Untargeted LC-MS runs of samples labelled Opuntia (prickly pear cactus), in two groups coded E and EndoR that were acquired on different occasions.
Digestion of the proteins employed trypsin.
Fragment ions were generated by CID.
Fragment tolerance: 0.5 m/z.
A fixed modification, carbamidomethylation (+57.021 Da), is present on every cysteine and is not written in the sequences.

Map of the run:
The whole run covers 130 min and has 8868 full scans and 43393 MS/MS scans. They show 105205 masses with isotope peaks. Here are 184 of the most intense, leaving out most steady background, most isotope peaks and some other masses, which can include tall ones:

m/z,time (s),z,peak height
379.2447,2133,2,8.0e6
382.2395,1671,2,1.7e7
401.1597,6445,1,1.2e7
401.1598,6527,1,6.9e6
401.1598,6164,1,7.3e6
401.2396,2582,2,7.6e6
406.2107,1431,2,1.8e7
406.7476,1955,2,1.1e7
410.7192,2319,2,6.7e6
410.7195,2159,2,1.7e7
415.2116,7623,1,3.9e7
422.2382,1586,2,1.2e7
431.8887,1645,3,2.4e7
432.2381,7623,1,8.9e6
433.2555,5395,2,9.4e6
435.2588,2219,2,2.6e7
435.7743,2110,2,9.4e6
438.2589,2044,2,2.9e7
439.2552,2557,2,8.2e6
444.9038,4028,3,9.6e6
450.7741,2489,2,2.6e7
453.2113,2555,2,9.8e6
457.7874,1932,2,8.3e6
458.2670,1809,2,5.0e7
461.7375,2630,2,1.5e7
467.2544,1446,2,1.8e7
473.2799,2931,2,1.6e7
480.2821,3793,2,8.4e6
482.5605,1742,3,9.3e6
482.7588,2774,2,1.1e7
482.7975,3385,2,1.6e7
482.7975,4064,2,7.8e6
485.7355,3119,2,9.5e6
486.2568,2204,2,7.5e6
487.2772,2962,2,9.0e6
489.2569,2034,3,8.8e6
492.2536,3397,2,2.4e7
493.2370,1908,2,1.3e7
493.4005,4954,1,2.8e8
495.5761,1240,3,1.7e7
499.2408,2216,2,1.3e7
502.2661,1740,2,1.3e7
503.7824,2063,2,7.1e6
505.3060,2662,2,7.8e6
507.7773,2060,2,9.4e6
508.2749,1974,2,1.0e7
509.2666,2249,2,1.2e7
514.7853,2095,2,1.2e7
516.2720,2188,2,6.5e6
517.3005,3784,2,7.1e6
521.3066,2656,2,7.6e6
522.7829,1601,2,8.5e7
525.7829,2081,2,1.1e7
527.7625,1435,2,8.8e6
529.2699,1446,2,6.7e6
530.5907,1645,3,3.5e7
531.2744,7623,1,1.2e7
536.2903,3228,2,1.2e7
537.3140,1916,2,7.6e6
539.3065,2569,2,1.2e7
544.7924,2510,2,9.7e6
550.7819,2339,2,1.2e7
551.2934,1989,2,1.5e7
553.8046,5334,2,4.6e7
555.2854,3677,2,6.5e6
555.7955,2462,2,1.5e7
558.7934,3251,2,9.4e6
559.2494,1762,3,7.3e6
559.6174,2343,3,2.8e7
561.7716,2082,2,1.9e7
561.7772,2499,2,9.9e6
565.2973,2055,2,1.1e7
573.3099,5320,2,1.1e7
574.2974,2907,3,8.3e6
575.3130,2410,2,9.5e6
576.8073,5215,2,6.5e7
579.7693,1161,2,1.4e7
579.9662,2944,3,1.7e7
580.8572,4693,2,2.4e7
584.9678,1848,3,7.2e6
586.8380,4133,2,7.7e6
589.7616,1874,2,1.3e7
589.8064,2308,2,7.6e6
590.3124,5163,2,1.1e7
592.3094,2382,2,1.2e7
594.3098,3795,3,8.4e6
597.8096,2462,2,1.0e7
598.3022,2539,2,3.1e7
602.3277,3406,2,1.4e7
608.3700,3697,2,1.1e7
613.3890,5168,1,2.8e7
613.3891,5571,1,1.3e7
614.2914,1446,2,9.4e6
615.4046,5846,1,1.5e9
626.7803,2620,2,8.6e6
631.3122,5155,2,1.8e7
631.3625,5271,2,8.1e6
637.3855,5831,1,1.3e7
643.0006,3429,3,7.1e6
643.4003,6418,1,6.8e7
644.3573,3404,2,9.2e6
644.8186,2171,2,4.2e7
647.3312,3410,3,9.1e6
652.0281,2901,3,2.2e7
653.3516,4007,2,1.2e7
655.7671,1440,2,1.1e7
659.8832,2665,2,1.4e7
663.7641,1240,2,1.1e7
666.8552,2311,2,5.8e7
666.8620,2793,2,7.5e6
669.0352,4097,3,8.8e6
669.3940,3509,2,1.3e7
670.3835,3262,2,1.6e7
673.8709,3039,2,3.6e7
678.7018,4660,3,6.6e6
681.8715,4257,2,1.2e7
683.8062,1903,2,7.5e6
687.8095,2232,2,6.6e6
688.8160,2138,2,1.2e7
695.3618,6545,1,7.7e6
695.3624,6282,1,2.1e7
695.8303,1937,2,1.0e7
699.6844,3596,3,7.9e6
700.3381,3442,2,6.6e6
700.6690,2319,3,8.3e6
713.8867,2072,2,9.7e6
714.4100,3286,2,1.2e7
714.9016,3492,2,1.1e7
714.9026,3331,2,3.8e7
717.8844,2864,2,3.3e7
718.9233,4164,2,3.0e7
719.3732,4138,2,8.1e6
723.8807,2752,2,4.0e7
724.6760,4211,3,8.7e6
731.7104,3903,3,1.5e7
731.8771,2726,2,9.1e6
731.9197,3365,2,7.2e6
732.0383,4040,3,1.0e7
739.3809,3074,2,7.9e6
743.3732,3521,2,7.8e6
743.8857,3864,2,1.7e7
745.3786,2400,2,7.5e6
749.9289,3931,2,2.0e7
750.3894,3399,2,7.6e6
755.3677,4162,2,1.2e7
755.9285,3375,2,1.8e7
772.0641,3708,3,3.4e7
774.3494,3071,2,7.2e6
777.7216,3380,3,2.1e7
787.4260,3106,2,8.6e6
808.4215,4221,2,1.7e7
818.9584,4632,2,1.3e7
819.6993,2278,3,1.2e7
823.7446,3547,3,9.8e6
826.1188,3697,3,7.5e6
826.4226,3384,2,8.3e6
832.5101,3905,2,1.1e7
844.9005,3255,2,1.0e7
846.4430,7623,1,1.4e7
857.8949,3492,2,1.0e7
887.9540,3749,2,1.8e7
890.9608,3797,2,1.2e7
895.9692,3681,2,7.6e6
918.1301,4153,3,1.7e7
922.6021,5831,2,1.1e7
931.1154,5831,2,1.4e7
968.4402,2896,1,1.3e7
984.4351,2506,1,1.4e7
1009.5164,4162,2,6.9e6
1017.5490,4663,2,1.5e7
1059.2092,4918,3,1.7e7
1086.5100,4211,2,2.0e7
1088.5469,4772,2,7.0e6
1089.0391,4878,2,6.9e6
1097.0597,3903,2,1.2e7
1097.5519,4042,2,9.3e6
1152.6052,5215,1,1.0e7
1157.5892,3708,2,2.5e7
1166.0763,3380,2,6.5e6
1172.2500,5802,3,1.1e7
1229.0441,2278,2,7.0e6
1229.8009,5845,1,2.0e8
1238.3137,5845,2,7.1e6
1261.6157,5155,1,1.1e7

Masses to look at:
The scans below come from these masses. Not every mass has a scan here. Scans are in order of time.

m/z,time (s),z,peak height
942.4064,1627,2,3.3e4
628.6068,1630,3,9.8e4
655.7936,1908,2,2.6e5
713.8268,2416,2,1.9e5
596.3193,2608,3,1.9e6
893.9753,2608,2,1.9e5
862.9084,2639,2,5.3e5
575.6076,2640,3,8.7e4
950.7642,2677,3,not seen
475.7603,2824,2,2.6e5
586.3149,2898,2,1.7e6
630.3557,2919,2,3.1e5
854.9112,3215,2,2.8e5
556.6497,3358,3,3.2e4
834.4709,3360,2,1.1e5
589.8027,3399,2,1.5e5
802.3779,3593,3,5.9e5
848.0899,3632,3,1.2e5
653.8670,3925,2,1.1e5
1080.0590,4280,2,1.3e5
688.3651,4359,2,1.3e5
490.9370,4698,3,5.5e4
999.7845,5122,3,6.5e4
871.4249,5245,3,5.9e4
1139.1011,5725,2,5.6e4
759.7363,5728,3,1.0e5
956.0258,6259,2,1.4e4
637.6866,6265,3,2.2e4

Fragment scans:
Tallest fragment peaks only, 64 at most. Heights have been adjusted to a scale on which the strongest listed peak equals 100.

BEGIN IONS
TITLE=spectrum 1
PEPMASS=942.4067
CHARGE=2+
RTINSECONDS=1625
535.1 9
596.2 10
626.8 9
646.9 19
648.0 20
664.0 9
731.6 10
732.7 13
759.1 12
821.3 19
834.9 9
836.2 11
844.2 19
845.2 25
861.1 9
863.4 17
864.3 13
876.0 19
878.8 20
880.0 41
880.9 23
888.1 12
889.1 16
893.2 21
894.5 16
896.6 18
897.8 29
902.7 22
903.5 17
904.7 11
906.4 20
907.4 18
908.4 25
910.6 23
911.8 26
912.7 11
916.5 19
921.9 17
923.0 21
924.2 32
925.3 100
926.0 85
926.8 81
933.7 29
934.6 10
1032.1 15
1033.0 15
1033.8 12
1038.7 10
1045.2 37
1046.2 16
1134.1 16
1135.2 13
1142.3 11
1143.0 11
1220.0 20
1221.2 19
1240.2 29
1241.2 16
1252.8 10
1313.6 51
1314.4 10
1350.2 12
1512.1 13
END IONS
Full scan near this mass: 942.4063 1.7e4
Interpreted peaks:
m/z 596.2: y6
m/z 821.3: y15 2+
m/z 535.1: b4
m/z 933.7: prec-H2O 2+
Proposed peptides: {"KNEYESTGSEYGSGYGR": "probable, 90%"}

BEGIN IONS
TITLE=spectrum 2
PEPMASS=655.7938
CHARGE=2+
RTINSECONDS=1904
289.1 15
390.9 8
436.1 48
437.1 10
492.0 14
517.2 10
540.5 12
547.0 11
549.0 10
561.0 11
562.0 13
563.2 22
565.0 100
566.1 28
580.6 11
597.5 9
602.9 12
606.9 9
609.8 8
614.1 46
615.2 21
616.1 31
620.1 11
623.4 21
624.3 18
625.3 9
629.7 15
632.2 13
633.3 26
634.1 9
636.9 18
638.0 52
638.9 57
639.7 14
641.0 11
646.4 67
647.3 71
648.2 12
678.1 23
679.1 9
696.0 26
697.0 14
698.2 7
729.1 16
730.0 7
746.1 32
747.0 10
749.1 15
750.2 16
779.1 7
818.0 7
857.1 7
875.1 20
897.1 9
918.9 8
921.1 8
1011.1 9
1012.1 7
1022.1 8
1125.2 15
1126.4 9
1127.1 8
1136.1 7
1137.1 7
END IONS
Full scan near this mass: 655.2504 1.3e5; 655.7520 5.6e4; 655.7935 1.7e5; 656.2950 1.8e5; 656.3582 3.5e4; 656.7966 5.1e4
Interpreted peaks:
m/z 289.1: y2 +NR
m/z 436.1: y3 +F
m/z 565.0: y4 +E
m/z 678.1: y5 +I
m/z 749.1: y6 +A
m/z 1011.1: y8 +DM[Oxidation]
m/z 1125.2: y9 +N
m/z 563.2: y9 2+
m/z 562.0: b5
m/z 746.1: b7 +AI
m/z 875.1: b8 +E
m/z 1022.1: b9 +F
m/z 1136.1: b10 +N
m/z 547.0: y4-H2O
m/z 729.1: b7-NH3
m/z 857.1: b8-H2O
m/z 646.4: prec-H2O 2+
m/z 437.1: y3 isotope
m/z 566.1: y4 isotope
m/z 679.1: y5 isotope
m/z 730.0: b7-NH3 isotope
m/z 747.0: b7 isotope
m/z 1012.1: y8 isotope
m/z 1126.4: y9 isotope
Proposed peptides: {"GQNDM[Oxidation]AIEFNR": "confident, 99%"}

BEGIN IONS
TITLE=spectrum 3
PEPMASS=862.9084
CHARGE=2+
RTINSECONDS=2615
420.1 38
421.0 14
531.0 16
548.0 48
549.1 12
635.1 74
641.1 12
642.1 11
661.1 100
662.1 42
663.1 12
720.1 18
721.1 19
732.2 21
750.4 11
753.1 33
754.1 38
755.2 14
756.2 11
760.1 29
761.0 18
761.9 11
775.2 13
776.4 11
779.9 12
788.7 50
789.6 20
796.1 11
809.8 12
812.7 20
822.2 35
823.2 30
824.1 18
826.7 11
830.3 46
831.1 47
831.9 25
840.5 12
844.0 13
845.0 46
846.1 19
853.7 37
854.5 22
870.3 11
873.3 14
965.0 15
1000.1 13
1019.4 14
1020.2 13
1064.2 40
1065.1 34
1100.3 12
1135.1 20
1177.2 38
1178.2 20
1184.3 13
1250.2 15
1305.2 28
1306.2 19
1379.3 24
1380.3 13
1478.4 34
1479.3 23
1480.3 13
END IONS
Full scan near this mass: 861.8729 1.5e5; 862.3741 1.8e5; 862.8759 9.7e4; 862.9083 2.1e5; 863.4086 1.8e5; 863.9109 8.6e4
Interpreted peaks:
m/z 420.1: y4
m/z 548.0: y5 +Q
m/z 661.1: y6 +I
m/z 760.1: y7 +V
m/z 873.3: y8 +L
m/z 1135.1: y10 +DM[Oxidation]
m/z 1250.2: y11 +D
m/z 1379.3: y12 +E
m/z 1478.4: y13 +V
m/z 965.0: b8
m/z 1064.2: b9 +V
m/z 1177.2: b10 +I
m/z 1305.2: b11 +Q
m/z 531.0: y5-NH3
m/z 853.7: prec-H2O 2+
m/z 421.0: y4 isotope
m/z 549.1: y5 isotope
m/z 662.1: y6 isotope
m/z 761.0: y7 isotope
m/z 1178.2: b10 isotope
m/z 1306.2: b11 isotope
m/z 1380.3: y12 isotope
m/z 1479.3: y13 isotope
Proposed peptides: {"VM[Oxidation]VEDDM[Oxidation]LVIQGESK": "confident, 99%"}

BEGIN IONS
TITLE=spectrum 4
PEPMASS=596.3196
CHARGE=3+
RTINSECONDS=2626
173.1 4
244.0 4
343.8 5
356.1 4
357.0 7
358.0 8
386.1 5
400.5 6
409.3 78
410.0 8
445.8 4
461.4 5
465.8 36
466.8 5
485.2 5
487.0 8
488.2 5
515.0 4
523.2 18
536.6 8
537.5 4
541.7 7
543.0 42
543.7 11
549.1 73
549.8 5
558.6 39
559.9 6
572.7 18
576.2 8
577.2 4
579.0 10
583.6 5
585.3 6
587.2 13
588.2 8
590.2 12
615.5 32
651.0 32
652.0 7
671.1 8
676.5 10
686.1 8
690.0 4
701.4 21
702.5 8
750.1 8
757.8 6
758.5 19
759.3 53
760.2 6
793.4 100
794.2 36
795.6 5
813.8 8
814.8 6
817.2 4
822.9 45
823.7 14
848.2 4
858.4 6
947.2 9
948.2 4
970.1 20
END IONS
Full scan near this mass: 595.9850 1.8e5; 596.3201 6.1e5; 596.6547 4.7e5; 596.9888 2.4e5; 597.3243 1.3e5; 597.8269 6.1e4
Interpreted peaks:
m/z 817.2: y7
m/z 409.3: y7 2+
m/z 465.8: y8 2+ +L
m/z 523.2: y9 2+ +D
m/z 558.6: y10 2+ +A
m/z 615.5: y11 2+ +L
m/z 651.0: y12 2+ +A
m/z 701.4: y13 2+ +T
m/z 759.3: y14 2+ +D
m/z 822.9: y15 2+ +Q
m/z 549.1: y15 3+
m/z 858.4: y16 2+ +A
m/z 572.7: y16 3+
m/z 386.1: b4
m/z 487.0: b5 +T
m/z 671.1: b7 +AL
m/z 970.1: b10 +ADL
m/z 813.8: y15-H2O 2+
m/z 590.2: prec-H2O 3+
Proposed peptides: {"AAQDTALADLPPTHPIR": "confident, 99%"}

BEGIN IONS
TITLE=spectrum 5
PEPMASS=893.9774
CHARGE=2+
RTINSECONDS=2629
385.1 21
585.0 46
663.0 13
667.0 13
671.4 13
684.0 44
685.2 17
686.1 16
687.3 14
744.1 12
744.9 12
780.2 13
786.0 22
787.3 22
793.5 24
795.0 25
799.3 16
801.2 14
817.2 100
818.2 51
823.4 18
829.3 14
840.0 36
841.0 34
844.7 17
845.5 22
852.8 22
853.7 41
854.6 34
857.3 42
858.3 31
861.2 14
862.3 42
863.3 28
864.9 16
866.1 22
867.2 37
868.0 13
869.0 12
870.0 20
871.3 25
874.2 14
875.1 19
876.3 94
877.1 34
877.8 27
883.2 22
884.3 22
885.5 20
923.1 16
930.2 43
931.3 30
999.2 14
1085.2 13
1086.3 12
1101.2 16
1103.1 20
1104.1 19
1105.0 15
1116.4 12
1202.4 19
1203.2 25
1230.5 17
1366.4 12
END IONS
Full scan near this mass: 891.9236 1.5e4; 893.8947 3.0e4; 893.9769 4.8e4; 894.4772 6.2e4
Interpreted peaks:
m/z 385.1: y3 +PIR
m/z 817.2: y7
m/z 930.2: y8 +L
m/z 1116.4: y10 +AD
m/z 671.4: b7
m/z 857.3: b9 +AD
m/z 799.3: y7-H2O
m/z 818.2: y7 isotope
m/z 931.3: y8 isotope
Proposed peptides: {"AAQDTALADLPPTHPIR": "probable, 90%"}

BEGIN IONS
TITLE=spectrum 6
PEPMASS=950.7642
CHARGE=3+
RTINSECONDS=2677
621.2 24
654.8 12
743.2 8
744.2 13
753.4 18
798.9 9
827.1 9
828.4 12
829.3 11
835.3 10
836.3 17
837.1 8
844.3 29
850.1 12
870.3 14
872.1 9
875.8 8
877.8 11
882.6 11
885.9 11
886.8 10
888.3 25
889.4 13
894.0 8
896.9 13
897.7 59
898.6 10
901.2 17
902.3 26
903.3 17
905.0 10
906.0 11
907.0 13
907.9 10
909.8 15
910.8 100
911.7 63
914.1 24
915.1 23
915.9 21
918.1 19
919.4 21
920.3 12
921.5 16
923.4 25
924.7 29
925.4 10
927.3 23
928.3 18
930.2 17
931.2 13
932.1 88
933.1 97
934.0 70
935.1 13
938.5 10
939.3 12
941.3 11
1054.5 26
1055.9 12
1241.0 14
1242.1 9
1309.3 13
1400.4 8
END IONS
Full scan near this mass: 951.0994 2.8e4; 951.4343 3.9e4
Interpreted peaks:
m/z 901.2: y19 2+
m/z 1054.5: y22 2+ +PLP
m/z 897.7: b19 2+
Proposed peptides: {"SVPSGEDAPLPTGSSLNPSTGDSSSSSSDK": "possible, 60%", "none of these": "possible, 40%"}

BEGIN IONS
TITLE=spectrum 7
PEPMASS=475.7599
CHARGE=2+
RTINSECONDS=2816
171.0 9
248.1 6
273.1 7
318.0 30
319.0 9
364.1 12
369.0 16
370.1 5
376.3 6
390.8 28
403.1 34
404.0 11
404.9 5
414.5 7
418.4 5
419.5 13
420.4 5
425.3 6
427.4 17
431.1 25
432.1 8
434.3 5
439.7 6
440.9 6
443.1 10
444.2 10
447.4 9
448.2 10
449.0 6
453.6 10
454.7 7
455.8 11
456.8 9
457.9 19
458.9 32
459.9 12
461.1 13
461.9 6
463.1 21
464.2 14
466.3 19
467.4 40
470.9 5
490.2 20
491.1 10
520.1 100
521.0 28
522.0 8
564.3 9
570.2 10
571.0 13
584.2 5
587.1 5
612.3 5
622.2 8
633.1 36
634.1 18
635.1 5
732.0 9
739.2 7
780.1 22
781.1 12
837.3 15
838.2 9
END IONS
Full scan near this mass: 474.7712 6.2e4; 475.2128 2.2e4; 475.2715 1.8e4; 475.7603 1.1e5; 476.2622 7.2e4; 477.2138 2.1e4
Interpreted peaks:
m/z 364.1: y3 +CGK
m/z 463.1: y4 +V
m/z 520.1: y5 +G
m/z 633.1: y6 +L
m/z 780.1: y7 +F
m/z 390.8: y7 2+
m/z 837.3: y8 +G
m/z 171.0: b2 +IG
m/z 318.0: b3 +F
m/z 431.1: b4 +L
m/z 587.1: b6 +GV
m/z 432.1: b4 isotope
m/z 521.0: y5 isotope
m/z 634.1: y6 isotope
m/z 781.1: y7 isotope
m/z 838.2: y8 isotope
Proposed peptides: {"IGFLGVCGK": "confident, 99%"}

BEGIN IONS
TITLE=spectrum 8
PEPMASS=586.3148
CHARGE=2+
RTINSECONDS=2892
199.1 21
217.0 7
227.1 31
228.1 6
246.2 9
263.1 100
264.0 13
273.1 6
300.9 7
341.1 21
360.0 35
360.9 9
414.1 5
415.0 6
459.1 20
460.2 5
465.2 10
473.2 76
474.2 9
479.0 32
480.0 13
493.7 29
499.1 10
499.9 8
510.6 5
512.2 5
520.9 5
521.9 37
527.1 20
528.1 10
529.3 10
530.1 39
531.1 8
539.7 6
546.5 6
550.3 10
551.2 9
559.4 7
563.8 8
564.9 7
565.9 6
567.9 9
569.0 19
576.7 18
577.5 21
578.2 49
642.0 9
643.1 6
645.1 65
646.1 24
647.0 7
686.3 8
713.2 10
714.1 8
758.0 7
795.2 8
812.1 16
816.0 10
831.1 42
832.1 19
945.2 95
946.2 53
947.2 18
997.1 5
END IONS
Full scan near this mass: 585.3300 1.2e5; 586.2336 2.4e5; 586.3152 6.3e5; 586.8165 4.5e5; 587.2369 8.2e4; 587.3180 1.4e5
Interpreted peaks:
m/z 246.2: y2 +AR
m/z 360.0: y3 +N
m/z 459.1: y4 +V
m/z 530.1: y5 +A
m/z 645.1: y6 +D
m/z 831.1: y7 +W
m/z 945.2: y8 +N
m/z 473.2: y8 2+
m/z 227.1: b2 +LI
m/z 341.1: b3 +N
m/z 527.1: b4 +W
m/z 642.0: b5 +D
m/z 713.2: b6 +A
m/z 812.1: b7 +V
m/z 997.1: b9 +NA
m/z 795.2: b7-NH3
m/z 199.1: a2
m/z 499.1: a4
m/z 360.9: y3 isotope
m/z 460.2: y4 isotope
m/z 531.1: y5 isotope
m/z 646.1: y6 isotope
m/z 832.1: y7 isotope
m/z 946.2: y8 isotope
Proposed peptides: {"LINWDAVNAR": "confident, 99%"}

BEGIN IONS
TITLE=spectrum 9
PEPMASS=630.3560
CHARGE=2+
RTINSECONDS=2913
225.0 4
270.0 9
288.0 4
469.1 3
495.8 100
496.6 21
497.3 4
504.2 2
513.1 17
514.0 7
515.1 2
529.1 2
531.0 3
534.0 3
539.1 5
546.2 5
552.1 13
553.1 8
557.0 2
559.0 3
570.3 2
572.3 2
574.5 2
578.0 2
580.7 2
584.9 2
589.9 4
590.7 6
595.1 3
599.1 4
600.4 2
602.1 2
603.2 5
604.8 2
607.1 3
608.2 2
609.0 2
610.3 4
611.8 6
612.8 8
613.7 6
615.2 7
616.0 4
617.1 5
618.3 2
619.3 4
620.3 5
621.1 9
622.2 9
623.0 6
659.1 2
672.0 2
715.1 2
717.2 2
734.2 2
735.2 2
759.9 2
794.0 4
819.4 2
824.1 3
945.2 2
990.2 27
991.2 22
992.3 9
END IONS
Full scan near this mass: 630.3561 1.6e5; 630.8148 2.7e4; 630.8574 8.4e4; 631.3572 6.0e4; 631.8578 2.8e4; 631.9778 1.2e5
Interpreted peaks:
m/z 620.3: y5
m/z 990.2: y9
m/z 495.8: y9 2+
m/z 552.1: y10 2+ +I
m/z 270.0: b3 +GVI
m/z 603.2: y5-NH3
m/z 622.2: b7-H2O
m/z 621.1: prec-H2O 2+
Proposed peptides: {"GVIPVSSCLTVK": "probable, 95%"}

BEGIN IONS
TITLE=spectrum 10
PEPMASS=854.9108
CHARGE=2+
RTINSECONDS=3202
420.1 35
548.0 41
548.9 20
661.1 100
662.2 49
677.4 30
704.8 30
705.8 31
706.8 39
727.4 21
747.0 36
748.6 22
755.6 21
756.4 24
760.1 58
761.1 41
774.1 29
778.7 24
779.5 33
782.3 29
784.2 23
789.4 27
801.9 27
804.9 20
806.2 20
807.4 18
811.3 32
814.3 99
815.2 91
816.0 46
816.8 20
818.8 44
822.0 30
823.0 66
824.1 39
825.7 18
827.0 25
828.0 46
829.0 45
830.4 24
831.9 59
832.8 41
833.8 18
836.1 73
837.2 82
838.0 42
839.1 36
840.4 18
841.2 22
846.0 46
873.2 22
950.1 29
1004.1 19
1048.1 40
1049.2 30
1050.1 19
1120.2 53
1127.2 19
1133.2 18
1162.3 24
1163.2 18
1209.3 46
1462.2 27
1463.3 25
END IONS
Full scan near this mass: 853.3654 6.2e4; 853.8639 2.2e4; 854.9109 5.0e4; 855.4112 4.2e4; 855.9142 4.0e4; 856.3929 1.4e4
Against scan 3, the neutral mass is about 16.00 Da lighter. Shared peaks include scan 3's y4, y5, y6, y7 and y8. Moved by the same mass: scan 3's b9 to 1048.1.
Interpreted peaks:
m/z 420.1: y4
m/z 548.0: y5 +Q
m/z 661.1: y6 +I
m/z 760.1: y7 +V
m/z 873.2: y8 +L
m/z 836.1: b7
m/z 1048.1: b9 +LV
m/z 846.0: prec-H2O 2+
m/z 548.9: y5 isotope
m/z 662.2: y6 isotope
m/z 1049.2: b9 isotope
Proposed peptides: {"VM[Oxidation]VEDDMLVIQGESK": "possible, 55%", "VMVEDDM[Oxidation]LVIQGESK": "possible, 45%"}
The site of the modification is ambiguous.

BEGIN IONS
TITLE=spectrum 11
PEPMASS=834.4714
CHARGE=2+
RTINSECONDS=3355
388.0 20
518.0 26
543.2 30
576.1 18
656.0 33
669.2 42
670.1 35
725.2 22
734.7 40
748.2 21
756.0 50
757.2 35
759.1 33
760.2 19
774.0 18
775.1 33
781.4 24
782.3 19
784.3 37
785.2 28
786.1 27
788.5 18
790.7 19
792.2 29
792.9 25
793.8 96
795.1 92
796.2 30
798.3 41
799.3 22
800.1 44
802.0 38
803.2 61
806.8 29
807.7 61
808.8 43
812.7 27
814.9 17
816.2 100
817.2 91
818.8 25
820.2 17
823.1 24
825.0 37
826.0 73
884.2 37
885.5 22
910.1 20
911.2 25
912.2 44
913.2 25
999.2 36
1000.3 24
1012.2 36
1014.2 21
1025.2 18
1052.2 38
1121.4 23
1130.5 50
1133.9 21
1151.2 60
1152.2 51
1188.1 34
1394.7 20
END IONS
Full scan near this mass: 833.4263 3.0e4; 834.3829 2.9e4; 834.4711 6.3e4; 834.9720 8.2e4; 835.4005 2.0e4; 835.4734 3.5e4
Interpreted peaks:
m/z 388.0: y3 +LQK
m/z 669.2: y6 +PLA
m/z 756.0: y7 +S
m/z 884.2: y8 +Q
m/z 1012.2: y9 +Q
m/z 790.7: y14 2+
m/z 656.0: b6
m/z 912.2: b8 +QQ
m/z 999.2: b9 +S
m/z 825.0: prec-H2O 2+
m/z 913.2: b8 isotope
m/z 1000.3: b9 isotope
Proposed peptides: {"SDQVLLQQSPLALQK": "confident, 99%"}

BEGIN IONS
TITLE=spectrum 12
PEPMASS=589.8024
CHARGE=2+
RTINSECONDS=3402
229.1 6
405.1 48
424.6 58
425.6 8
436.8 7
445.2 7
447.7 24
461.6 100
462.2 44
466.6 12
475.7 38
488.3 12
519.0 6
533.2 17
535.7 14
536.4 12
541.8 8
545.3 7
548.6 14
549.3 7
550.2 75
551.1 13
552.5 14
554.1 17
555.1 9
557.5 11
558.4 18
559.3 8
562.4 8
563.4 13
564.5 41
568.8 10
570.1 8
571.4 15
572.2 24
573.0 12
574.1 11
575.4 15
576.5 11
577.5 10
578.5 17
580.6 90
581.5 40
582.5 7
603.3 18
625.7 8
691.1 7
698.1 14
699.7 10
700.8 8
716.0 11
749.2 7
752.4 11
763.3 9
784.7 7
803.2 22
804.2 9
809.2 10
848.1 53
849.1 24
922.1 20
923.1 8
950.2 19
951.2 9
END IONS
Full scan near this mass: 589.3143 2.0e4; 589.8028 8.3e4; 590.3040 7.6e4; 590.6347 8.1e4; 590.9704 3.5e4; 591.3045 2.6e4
Interpreted peaks:
m/z 488.3: y4
m/z 603.3: y5 +D
m/z 716.0: y6 +L
m/z 803.2: y7 +S
m/z 950.2: y8 +M[Oxidation]
m/z 475.7: y8 2+
m/z 533.2: y9 2+ +D
m/z 229.1: b2 +LD
m/z 691.1: b6
m/z 445.2: b4-H2O
m/z 580.6: prec-H2O 2+
m/z 804.2: y7 isotope
m/z 951.2: y8 isotope
Proposed peptides: {"LDM[Oxidation]SLDDLIK": "probable, 95%"}

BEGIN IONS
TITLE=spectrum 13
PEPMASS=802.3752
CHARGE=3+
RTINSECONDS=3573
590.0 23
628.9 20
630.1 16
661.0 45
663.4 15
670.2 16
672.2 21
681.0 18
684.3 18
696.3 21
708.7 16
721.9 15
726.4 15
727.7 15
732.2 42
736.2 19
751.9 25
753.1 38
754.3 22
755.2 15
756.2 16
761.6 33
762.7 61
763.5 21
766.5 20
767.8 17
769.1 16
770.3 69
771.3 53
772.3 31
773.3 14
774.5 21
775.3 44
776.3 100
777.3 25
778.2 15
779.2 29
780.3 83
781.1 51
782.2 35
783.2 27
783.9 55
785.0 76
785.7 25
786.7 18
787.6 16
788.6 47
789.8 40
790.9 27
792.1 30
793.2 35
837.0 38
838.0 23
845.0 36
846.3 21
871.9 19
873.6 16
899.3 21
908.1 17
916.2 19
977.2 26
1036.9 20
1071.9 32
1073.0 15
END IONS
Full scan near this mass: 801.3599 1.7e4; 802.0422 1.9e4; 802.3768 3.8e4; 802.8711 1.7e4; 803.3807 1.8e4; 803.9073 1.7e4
Interpreted peaks:
m/z 590.0: y5
m/z 661.0: y6 +A
m/z 732.2: y7 +A
m/z 845.0: y8 +I
m/z 916.2: y9 +A
m/z 780.3: b13 2+
m/z 837.0: b14 2+ +I
m/z 1071.9: b19 2+
Proposed peptides: {"QFQM[Oxidation]ETEYTVSQAIAAQEASR picked at isotope +1": "likely, 80%", "none of these": "unlikely, 20%"}

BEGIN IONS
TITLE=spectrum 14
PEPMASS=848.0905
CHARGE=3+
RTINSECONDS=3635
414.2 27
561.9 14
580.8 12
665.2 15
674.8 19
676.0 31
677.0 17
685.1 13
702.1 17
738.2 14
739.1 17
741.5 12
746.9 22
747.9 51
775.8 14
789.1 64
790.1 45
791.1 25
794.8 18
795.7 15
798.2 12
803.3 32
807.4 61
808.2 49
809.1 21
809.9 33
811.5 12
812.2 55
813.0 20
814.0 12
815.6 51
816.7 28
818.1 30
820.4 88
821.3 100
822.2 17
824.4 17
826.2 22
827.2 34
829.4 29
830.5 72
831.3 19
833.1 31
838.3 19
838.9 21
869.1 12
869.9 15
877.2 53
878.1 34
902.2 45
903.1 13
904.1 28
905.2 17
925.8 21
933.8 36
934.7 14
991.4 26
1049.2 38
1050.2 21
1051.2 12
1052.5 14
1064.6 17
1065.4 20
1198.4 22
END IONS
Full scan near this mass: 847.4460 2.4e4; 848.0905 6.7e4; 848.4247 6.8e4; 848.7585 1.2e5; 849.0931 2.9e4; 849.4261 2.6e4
Interpreted peaks:
m/z 414.2: y4
m/z 676.0: y6 +DM[Oxidation]
m/z 789.1: y7 +I
m/z 902.2: y8 +I
m/z 1049.2: y9 +F
m/z 904.1: b8
m/z 746.9: b13 2+
m/z 821.3: b14 2+ +F
m/z 877.2: b15 2+ +I
m/z 933.8: b16 2+ +I
m/z 991.4: b17 2+ +D
m/z 1064.6: b18 2+ +M[Oxidation]
m/z 1198.4: b21 2+ +PGL
m/z 738.2: b13-H2O 2+
m/z 677.0: y6 isotope
m/z 903.1: y8 isotope
m/z 905.2: b8 isotope
m/z 1050.2: y9 isotope
Proposed peptides: {"TPADVKEYPNSYQFIIDM[Oxidation]PGLK": "likely, 80%", "TPADVKEYPNSYQFIIDMP[Oxidation]GLK": "unlikely, 5%", "none of these": "unlikely, 15%"}
The site of the modification is ambiguous.

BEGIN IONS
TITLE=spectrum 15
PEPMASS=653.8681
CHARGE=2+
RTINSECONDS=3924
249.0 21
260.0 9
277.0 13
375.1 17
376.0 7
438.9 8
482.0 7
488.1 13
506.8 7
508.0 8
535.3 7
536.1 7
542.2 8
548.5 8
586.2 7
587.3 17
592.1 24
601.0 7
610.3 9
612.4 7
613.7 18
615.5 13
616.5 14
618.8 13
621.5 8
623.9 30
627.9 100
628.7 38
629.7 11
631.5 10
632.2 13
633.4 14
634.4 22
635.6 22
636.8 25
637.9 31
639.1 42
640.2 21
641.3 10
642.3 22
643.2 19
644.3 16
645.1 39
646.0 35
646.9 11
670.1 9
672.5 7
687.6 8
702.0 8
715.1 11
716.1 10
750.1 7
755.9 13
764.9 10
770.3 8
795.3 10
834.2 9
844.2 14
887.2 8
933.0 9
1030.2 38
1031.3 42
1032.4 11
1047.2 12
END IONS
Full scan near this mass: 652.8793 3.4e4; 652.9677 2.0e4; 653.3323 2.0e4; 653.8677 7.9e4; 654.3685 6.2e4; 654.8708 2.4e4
Interpreted peaks:
m/z 260.0: y2 +LK
m/z 375.1: y3 +D
m/z 488.1: y4 +L
m/z 587.3: y5 +V
m/z 715.1: y6 +Q
m/z 1030.2: y9 +SDL
m/z 277.0: b2 +YL
m/z 592.1: b5 +SDL
m/z 506.8: y9-H2O 2+
m/z 702.0: b6-H2O
m/z 249.0: a2
m/z 645.1: prec-H2O 2+
Proposed peptides: {"YLSDLQVLDLK": "confident, 98%"}

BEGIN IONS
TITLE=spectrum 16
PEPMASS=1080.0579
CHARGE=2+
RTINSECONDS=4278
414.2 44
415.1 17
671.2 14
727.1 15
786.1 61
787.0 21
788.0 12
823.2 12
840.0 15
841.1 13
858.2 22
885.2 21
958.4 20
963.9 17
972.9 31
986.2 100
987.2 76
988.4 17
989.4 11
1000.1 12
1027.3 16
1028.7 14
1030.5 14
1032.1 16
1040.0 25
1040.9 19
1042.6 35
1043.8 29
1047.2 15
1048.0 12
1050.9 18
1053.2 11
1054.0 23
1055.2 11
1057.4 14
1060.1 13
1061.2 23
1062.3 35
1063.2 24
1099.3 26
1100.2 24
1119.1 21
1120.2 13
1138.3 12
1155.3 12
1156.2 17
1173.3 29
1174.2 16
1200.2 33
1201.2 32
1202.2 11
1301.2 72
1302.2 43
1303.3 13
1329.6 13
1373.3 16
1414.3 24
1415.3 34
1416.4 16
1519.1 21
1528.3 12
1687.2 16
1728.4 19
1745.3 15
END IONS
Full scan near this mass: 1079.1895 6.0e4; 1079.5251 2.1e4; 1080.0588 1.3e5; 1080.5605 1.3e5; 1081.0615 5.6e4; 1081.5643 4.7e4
Interpreted peaks:
m/z 414.2: y4
m/z 671.2: y7 +DAA
m/z 786.1: y8 +D
m/z 885.2: y9 +V
m/z 986.2: y10 +T
m/z 1099.3: y11 +I
m/z 1200.2: y12 +T
m/z 1301.2: y13 +T
m/z 1414.3: y14 +L
m/z 972.9: y19 2+
m/z 1030.5: y20 2+ +D
m/z 858.2: b8
m/z 1060.1: b10 +TT
m/z 1173.3: b11 +I
m/z 1373.3: b13 +TV
m/z 727.1: b7-H2O
m/z 840.0: b8-H2O
m/z 1155.3: b11-H2O
m/z 1156.2: b11-NH3
m/z 415.1: y4 isotope
m/z 787.0: y8 isotope
m/z 987.2: y10 isotope
m/z 1174.2: b11 isotope
m/z 1302.2: y13 isotope
Proposed peptides: {"VDTNSN[Deamidated]LLTTITVDDAAPGLK": "possible, 55%", "VDTN[Deamidated]SNLLTTITVDDAAPGLK": "possible, 40%"}
The site of the modification is ambiguous.

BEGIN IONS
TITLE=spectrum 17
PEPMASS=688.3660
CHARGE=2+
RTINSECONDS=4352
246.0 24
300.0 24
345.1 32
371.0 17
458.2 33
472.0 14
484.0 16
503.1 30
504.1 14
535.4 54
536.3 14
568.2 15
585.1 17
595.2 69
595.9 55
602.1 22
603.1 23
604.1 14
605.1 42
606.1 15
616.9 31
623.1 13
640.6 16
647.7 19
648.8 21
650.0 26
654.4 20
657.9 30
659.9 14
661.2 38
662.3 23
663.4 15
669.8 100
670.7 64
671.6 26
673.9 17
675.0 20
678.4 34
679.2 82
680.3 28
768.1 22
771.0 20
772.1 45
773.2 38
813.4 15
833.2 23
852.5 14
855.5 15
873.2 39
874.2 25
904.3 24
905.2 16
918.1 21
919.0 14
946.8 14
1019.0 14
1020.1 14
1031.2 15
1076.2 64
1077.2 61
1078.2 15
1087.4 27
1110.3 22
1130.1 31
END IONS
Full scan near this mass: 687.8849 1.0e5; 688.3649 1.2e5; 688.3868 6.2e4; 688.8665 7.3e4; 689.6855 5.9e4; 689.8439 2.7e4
Interpreted peaks:
m/z 246.0: y2 +AR
m/z 345.1: y3 +V
m/z 458.2: y4 +L
m/z 605.1: y5 +F
m/z 833.2: y7 +DL
m/z 904.3: y8 +A
m/z 1076.2: y10 +GD
m/z 595.2: y11 2+ +I
m/z 300.0: b3 +DAI
m/z 472.0: b5 +GD
m/z 657.9: b7 +AD
m/z 771.0: b8 +L
m/z 918.1: b9 +F
m/z 1031.2: b10 +L
m/z 1130.1: b11 +V
m/z 679.2: prec-H2O 2+
m/z 606.1: y5 isotope
m/z 905.2: y8 isotope
m/z 919.0: b9 isotope
Proposed peptides: {"DAIGDADLFLVAR": "confident, 99%"}

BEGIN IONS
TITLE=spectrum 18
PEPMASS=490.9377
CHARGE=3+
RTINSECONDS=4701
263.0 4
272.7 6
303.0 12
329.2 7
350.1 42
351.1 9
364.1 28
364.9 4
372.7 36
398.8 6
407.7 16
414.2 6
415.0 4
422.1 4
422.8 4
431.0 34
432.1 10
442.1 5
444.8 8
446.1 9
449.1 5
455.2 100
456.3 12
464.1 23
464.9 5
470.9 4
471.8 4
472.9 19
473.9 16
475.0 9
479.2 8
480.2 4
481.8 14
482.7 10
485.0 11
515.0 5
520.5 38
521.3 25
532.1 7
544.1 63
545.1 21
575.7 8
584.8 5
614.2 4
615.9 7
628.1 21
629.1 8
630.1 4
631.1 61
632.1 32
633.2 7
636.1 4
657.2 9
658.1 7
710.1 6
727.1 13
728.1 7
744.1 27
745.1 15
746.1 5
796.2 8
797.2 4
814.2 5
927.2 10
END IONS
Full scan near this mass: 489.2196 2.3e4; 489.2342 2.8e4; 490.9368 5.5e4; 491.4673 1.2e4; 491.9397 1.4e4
Interpreted peaks:
m/z 303.0: y2 +FH
m/z 431.0: y3 +Q
m/z 544.1: y4 +L
m/z 657.2: y5 +L
m/z 744.1: y6 +S
m/z 372.7: y6 2+
m/z 422.1: y7 2+ +V
m/z 515.0: b5
m/z 628.1: b6 +I
m/z 727.1: b7 +V
m/z 814.2: b8 +S
m/z 407.7: b8 2+
m/z 927.2: b9 +L
m/z 464.1: b9 2+
m/z 520.5: b10 2+ +L
m/z 584.8: b11 2+ +Q
m/z 796.2: b8-H2O
m/z 455.2: b9-H2O 2+
m/z 485.0: prec-H2O 3+
m/z 432.1: y3 isotope
m/z 545.1: y4 isotope
m/z 629.1: b6 isotope
m/z 728.1: b7 isotope
m/z 745.1: y6 isotope
m/z 797.2: b8-H2O isotope
Proposed peptides: {"LSNAEIVSLLQFH": "confident, 99%"}

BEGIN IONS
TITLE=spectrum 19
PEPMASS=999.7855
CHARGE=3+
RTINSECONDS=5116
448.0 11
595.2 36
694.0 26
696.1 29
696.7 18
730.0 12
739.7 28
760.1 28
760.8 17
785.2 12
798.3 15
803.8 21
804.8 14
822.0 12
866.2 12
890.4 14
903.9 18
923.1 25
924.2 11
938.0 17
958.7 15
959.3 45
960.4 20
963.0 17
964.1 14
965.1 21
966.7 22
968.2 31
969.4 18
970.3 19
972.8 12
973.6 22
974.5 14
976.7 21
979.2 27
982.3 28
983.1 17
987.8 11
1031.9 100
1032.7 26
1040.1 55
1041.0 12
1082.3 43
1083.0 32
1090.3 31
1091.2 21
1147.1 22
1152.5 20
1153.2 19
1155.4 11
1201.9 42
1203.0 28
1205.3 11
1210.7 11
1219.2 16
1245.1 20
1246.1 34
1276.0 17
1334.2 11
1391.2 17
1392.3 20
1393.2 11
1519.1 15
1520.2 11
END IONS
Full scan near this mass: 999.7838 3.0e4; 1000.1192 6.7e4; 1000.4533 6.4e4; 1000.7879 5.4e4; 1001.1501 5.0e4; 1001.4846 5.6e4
Interpreted peaks:
m/z 595.2: y5
m/z 890.4: y15 2+
m/z 1392.3: y24 2+
m/z 785.2: b7
m/z 803.8: b14 2+
m/z 1152.5: b20 2+
m/z 1201.9: b21 2+ +V
m/z 1276.0: b22 2+ +F
Proposed peptides: {"LTEGPWTDTM[Oxidation]ANWSPDGEWIVFASDR": "probable, 90%"}

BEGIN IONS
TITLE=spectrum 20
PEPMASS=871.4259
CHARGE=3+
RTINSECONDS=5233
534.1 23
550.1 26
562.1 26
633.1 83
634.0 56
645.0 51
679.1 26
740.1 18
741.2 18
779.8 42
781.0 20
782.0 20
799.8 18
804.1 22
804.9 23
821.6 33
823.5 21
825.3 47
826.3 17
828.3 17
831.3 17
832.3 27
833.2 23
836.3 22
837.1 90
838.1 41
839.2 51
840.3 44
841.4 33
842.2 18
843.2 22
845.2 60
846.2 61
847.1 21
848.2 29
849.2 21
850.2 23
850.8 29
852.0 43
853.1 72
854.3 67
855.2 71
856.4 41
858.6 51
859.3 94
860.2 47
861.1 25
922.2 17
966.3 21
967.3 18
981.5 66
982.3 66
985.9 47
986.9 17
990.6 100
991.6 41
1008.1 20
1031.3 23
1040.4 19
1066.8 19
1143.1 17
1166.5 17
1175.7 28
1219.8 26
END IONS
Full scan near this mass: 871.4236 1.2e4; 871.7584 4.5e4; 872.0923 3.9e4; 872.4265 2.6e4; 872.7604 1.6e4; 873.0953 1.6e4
Interpreted peaks:
m/z 550.1: y4
m/z 837.1: y7 +GTE
m/z 990.6: y19 2+
m/z 1040.4: y20 2+ +V
m/z 1175.7: y23 2+ +AEA
m/z 534.1: b5
m/z 779.8: b16 2+
m/z 853.1: b17 2+ +F
m/z 1219.8: b24 2+
m/z 679.1: y5 or b14 2+
m/z 838.1: y7 isotope
Proposed peptides: {"VYAEAVPSVLDAAAAEFAGTEDM[Oxidation]IR": "probable, 90%"}

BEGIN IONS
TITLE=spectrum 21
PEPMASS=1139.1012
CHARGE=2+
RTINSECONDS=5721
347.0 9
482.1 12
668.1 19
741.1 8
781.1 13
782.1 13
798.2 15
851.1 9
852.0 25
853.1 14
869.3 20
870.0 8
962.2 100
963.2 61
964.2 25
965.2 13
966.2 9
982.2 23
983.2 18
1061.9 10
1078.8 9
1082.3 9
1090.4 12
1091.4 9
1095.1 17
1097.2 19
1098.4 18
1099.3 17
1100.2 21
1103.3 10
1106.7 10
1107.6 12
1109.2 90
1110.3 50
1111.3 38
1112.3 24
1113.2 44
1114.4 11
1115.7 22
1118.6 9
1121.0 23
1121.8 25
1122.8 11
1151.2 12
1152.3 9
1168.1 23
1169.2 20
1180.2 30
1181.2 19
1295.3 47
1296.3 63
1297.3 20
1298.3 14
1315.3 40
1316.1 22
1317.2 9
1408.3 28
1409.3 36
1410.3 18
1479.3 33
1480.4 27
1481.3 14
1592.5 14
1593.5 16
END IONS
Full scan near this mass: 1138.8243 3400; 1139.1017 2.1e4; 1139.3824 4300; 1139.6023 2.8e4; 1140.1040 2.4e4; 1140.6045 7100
Interpreted peaks:
m/z 347.0: y3 +ATR
m/z 962.2: y8
m/z 1109.2: y9 +F
m/z 1180.2: y10 +A
m/z 1295.3: y11 +D
m/z 1408.3: y12 +L
m/z 1592.5: y14 +LA
m/z 798.2: b6
m/z 869.3: b7 +A
m/z 982.2: b8 +L
m/z 1097.2: b9 +D
m/z 1168.1: b10 +A
m/z 1315.3: b11 +F
m/z 668.1: b5-NH3
m/z 781.1: b6-NH3
m/z 851.1: b7-H2O
m/z 852.0: b7-NH3
m/z 1151.2: b10-NH3
m/z 853.1: b7-NH3 isotope
m/z 963.2: y8 isotope
m/z 983.2: b8 isotope
m/z 1110.3: y9 isotope
m/z 1152.3: b10-NH3 isotope
m/z 1169.2: b10 isotope
m/z 1181.2: y10 isotope
m/z 1316.1: b11 isotope
m/z 1593.5: y14 isotope
Proposed peptides: {"QIEQWLALDAFPYELIATR": "probable, 90%"}

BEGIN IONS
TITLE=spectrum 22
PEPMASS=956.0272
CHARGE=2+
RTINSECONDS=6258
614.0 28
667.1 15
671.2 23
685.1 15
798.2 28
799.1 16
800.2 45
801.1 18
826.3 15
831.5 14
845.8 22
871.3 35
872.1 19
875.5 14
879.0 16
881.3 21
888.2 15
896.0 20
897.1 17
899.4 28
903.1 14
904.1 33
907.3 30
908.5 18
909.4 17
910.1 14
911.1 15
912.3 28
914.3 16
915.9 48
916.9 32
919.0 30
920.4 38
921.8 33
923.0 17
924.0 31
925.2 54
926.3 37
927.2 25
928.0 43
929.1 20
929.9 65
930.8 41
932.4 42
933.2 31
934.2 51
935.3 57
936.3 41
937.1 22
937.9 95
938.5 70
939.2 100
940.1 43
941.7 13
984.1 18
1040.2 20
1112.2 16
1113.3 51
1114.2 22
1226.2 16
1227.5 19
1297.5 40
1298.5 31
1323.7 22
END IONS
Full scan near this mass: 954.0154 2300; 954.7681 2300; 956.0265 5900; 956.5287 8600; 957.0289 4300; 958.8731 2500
Interpreted peaks:
m/z 671.2: y7
m/z 800.2: y8 +E
m/z 871.3: y9 +A
m/z 1113.3: y11 +EI
m/z 1297.5: y13 +AI
m/z 614.0: b6
m/z 685.1: b7 +A
m/z 798.2: b8 +I
m/z 1040.2: b10 +EI
m/z 667.1: b7-H2O
m/z 910.1: b9-NH3
m/z 799.1: b8 isotope
m/z 801.1: y8 isotope
m/z 1114.2: y11 isotope
m/z 1298.5: y13 isotope
Proposed peptides: {"EAQEGVAIEIAEAVIGALK": "likely, 70%", "EAQEGVALEIAEAVLGALK": "unlikely, 20%"}
Leucine and isoleucine cannot be told apart here.

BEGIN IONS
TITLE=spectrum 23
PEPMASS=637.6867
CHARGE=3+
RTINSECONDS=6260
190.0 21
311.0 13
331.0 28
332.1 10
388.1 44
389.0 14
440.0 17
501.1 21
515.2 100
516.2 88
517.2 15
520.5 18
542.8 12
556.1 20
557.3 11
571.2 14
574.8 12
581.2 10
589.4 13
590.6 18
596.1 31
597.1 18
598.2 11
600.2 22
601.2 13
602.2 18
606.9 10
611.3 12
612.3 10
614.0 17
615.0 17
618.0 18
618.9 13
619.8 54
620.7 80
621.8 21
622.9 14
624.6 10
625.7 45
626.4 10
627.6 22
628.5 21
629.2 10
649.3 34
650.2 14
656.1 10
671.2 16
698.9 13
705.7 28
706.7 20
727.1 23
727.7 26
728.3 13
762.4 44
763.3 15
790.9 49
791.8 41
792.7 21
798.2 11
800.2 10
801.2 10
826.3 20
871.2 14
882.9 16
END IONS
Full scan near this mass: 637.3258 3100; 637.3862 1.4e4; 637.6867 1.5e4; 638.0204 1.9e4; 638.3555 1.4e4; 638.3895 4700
Interpreted peaks:
m/z 331.0: y3 +ALK
m/z 388.1: y4 +G
m/z 501.1: y5 +I
m/z 600.2: y6 +V
m/z 671.2: y7 +A
m/z 800.2: y8 +E
m/z 649.3: y13 2+
m/z 698.9: y14 2+ +V
m/z 798.2: b8
m/z 520.5: b10 2+ +EI
m/z 556.1: b11 2+ +A
m/z 620.7: b12 2+ +E
m/z 656.1: b13 2+ +A
m/z 705.7: b14 2+ +V
m/z 762.4: b15 2+ +I
m/z 790.9: b16 2+ +G
m/z 826.3: b17 2+ +A
m/z 311.0: b3-H2O
m/z 440.0: b4-H2O
m/z 596.1: b6-H2O
m/z 614.0: y12 2+ or b6
m/z 389.0: y4 isotope
Proposed peptides: {"EAQEGVAIEIAEAVIGALK": "likely, 75%", "EAQEGVALEIAEAVLGALK": "unlikely, 20%"}
Leucine and isoleucine cannot be told apart here.

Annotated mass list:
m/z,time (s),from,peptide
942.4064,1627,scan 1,KNEYESTGSEYGSGYGR
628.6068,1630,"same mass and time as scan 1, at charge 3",KNEYESTGSEYGSGYGR
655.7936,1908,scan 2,GQNDM[Oxidation]AIEFNR
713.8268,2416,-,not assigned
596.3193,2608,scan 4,AAQDTALADLPPTHPIR
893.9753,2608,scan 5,AAQDTALADLPPTHPIR
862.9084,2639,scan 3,VM[Oxidation]VEDDM[Oxidation]LVIQGESK
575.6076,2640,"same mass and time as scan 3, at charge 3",VM[Oxidation]VEDDM[Oxidation]LVIQGESK
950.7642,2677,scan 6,SVPSGEDAPLPTGSSLNPSTGDSSSSSSDK (uncertain)
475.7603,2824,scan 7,IGFLGVCGK
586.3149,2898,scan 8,LINWDAVNAR
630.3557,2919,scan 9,GVIPVSSCLTVK
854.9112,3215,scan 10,VM[Oxidation]VEDDMLVIQGESK (site uncertain)
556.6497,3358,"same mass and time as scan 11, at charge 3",SDQVLLQQSPLALQK
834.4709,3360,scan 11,SDQVLLQQSPLALQK
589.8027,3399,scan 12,LDM[Oxidation]SLDDLIK
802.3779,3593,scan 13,QFQM[Oxidation]ETEYTVSQAIAAQEASR picked at isotope +1 (uncertain)
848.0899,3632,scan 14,TPADVKEYPNSYQFIIDM[Oxidation]PGLK (site uncertain)
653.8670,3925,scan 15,YLSDLQVLDLK
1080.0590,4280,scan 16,VDTNSN[Deamidated]LLTTITVDDAAPGLK (site uncertain)
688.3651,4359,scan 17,DAIGDADLFLVAR
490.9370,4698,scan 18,LSNAEIVSLLQFH
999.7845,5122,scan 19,LTEGPWTDTM[Oxidation]ANWSPDGEWIVFASDR
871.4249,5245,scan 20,VYAEAVPSVLDAAAAEFAGTEDM[Oxidation]IR
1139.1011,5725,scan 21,QIEQWLALDAFPYELIATR
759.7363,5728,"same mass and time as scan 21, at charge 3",QIEQWLALDAFPYELIATR
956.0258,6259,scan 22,EAQEGVAIEIAEAVIGALK (I or L uncertain)
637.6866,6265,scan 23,EAQEGVAIEIAEAVIGALK (I or L uncertain)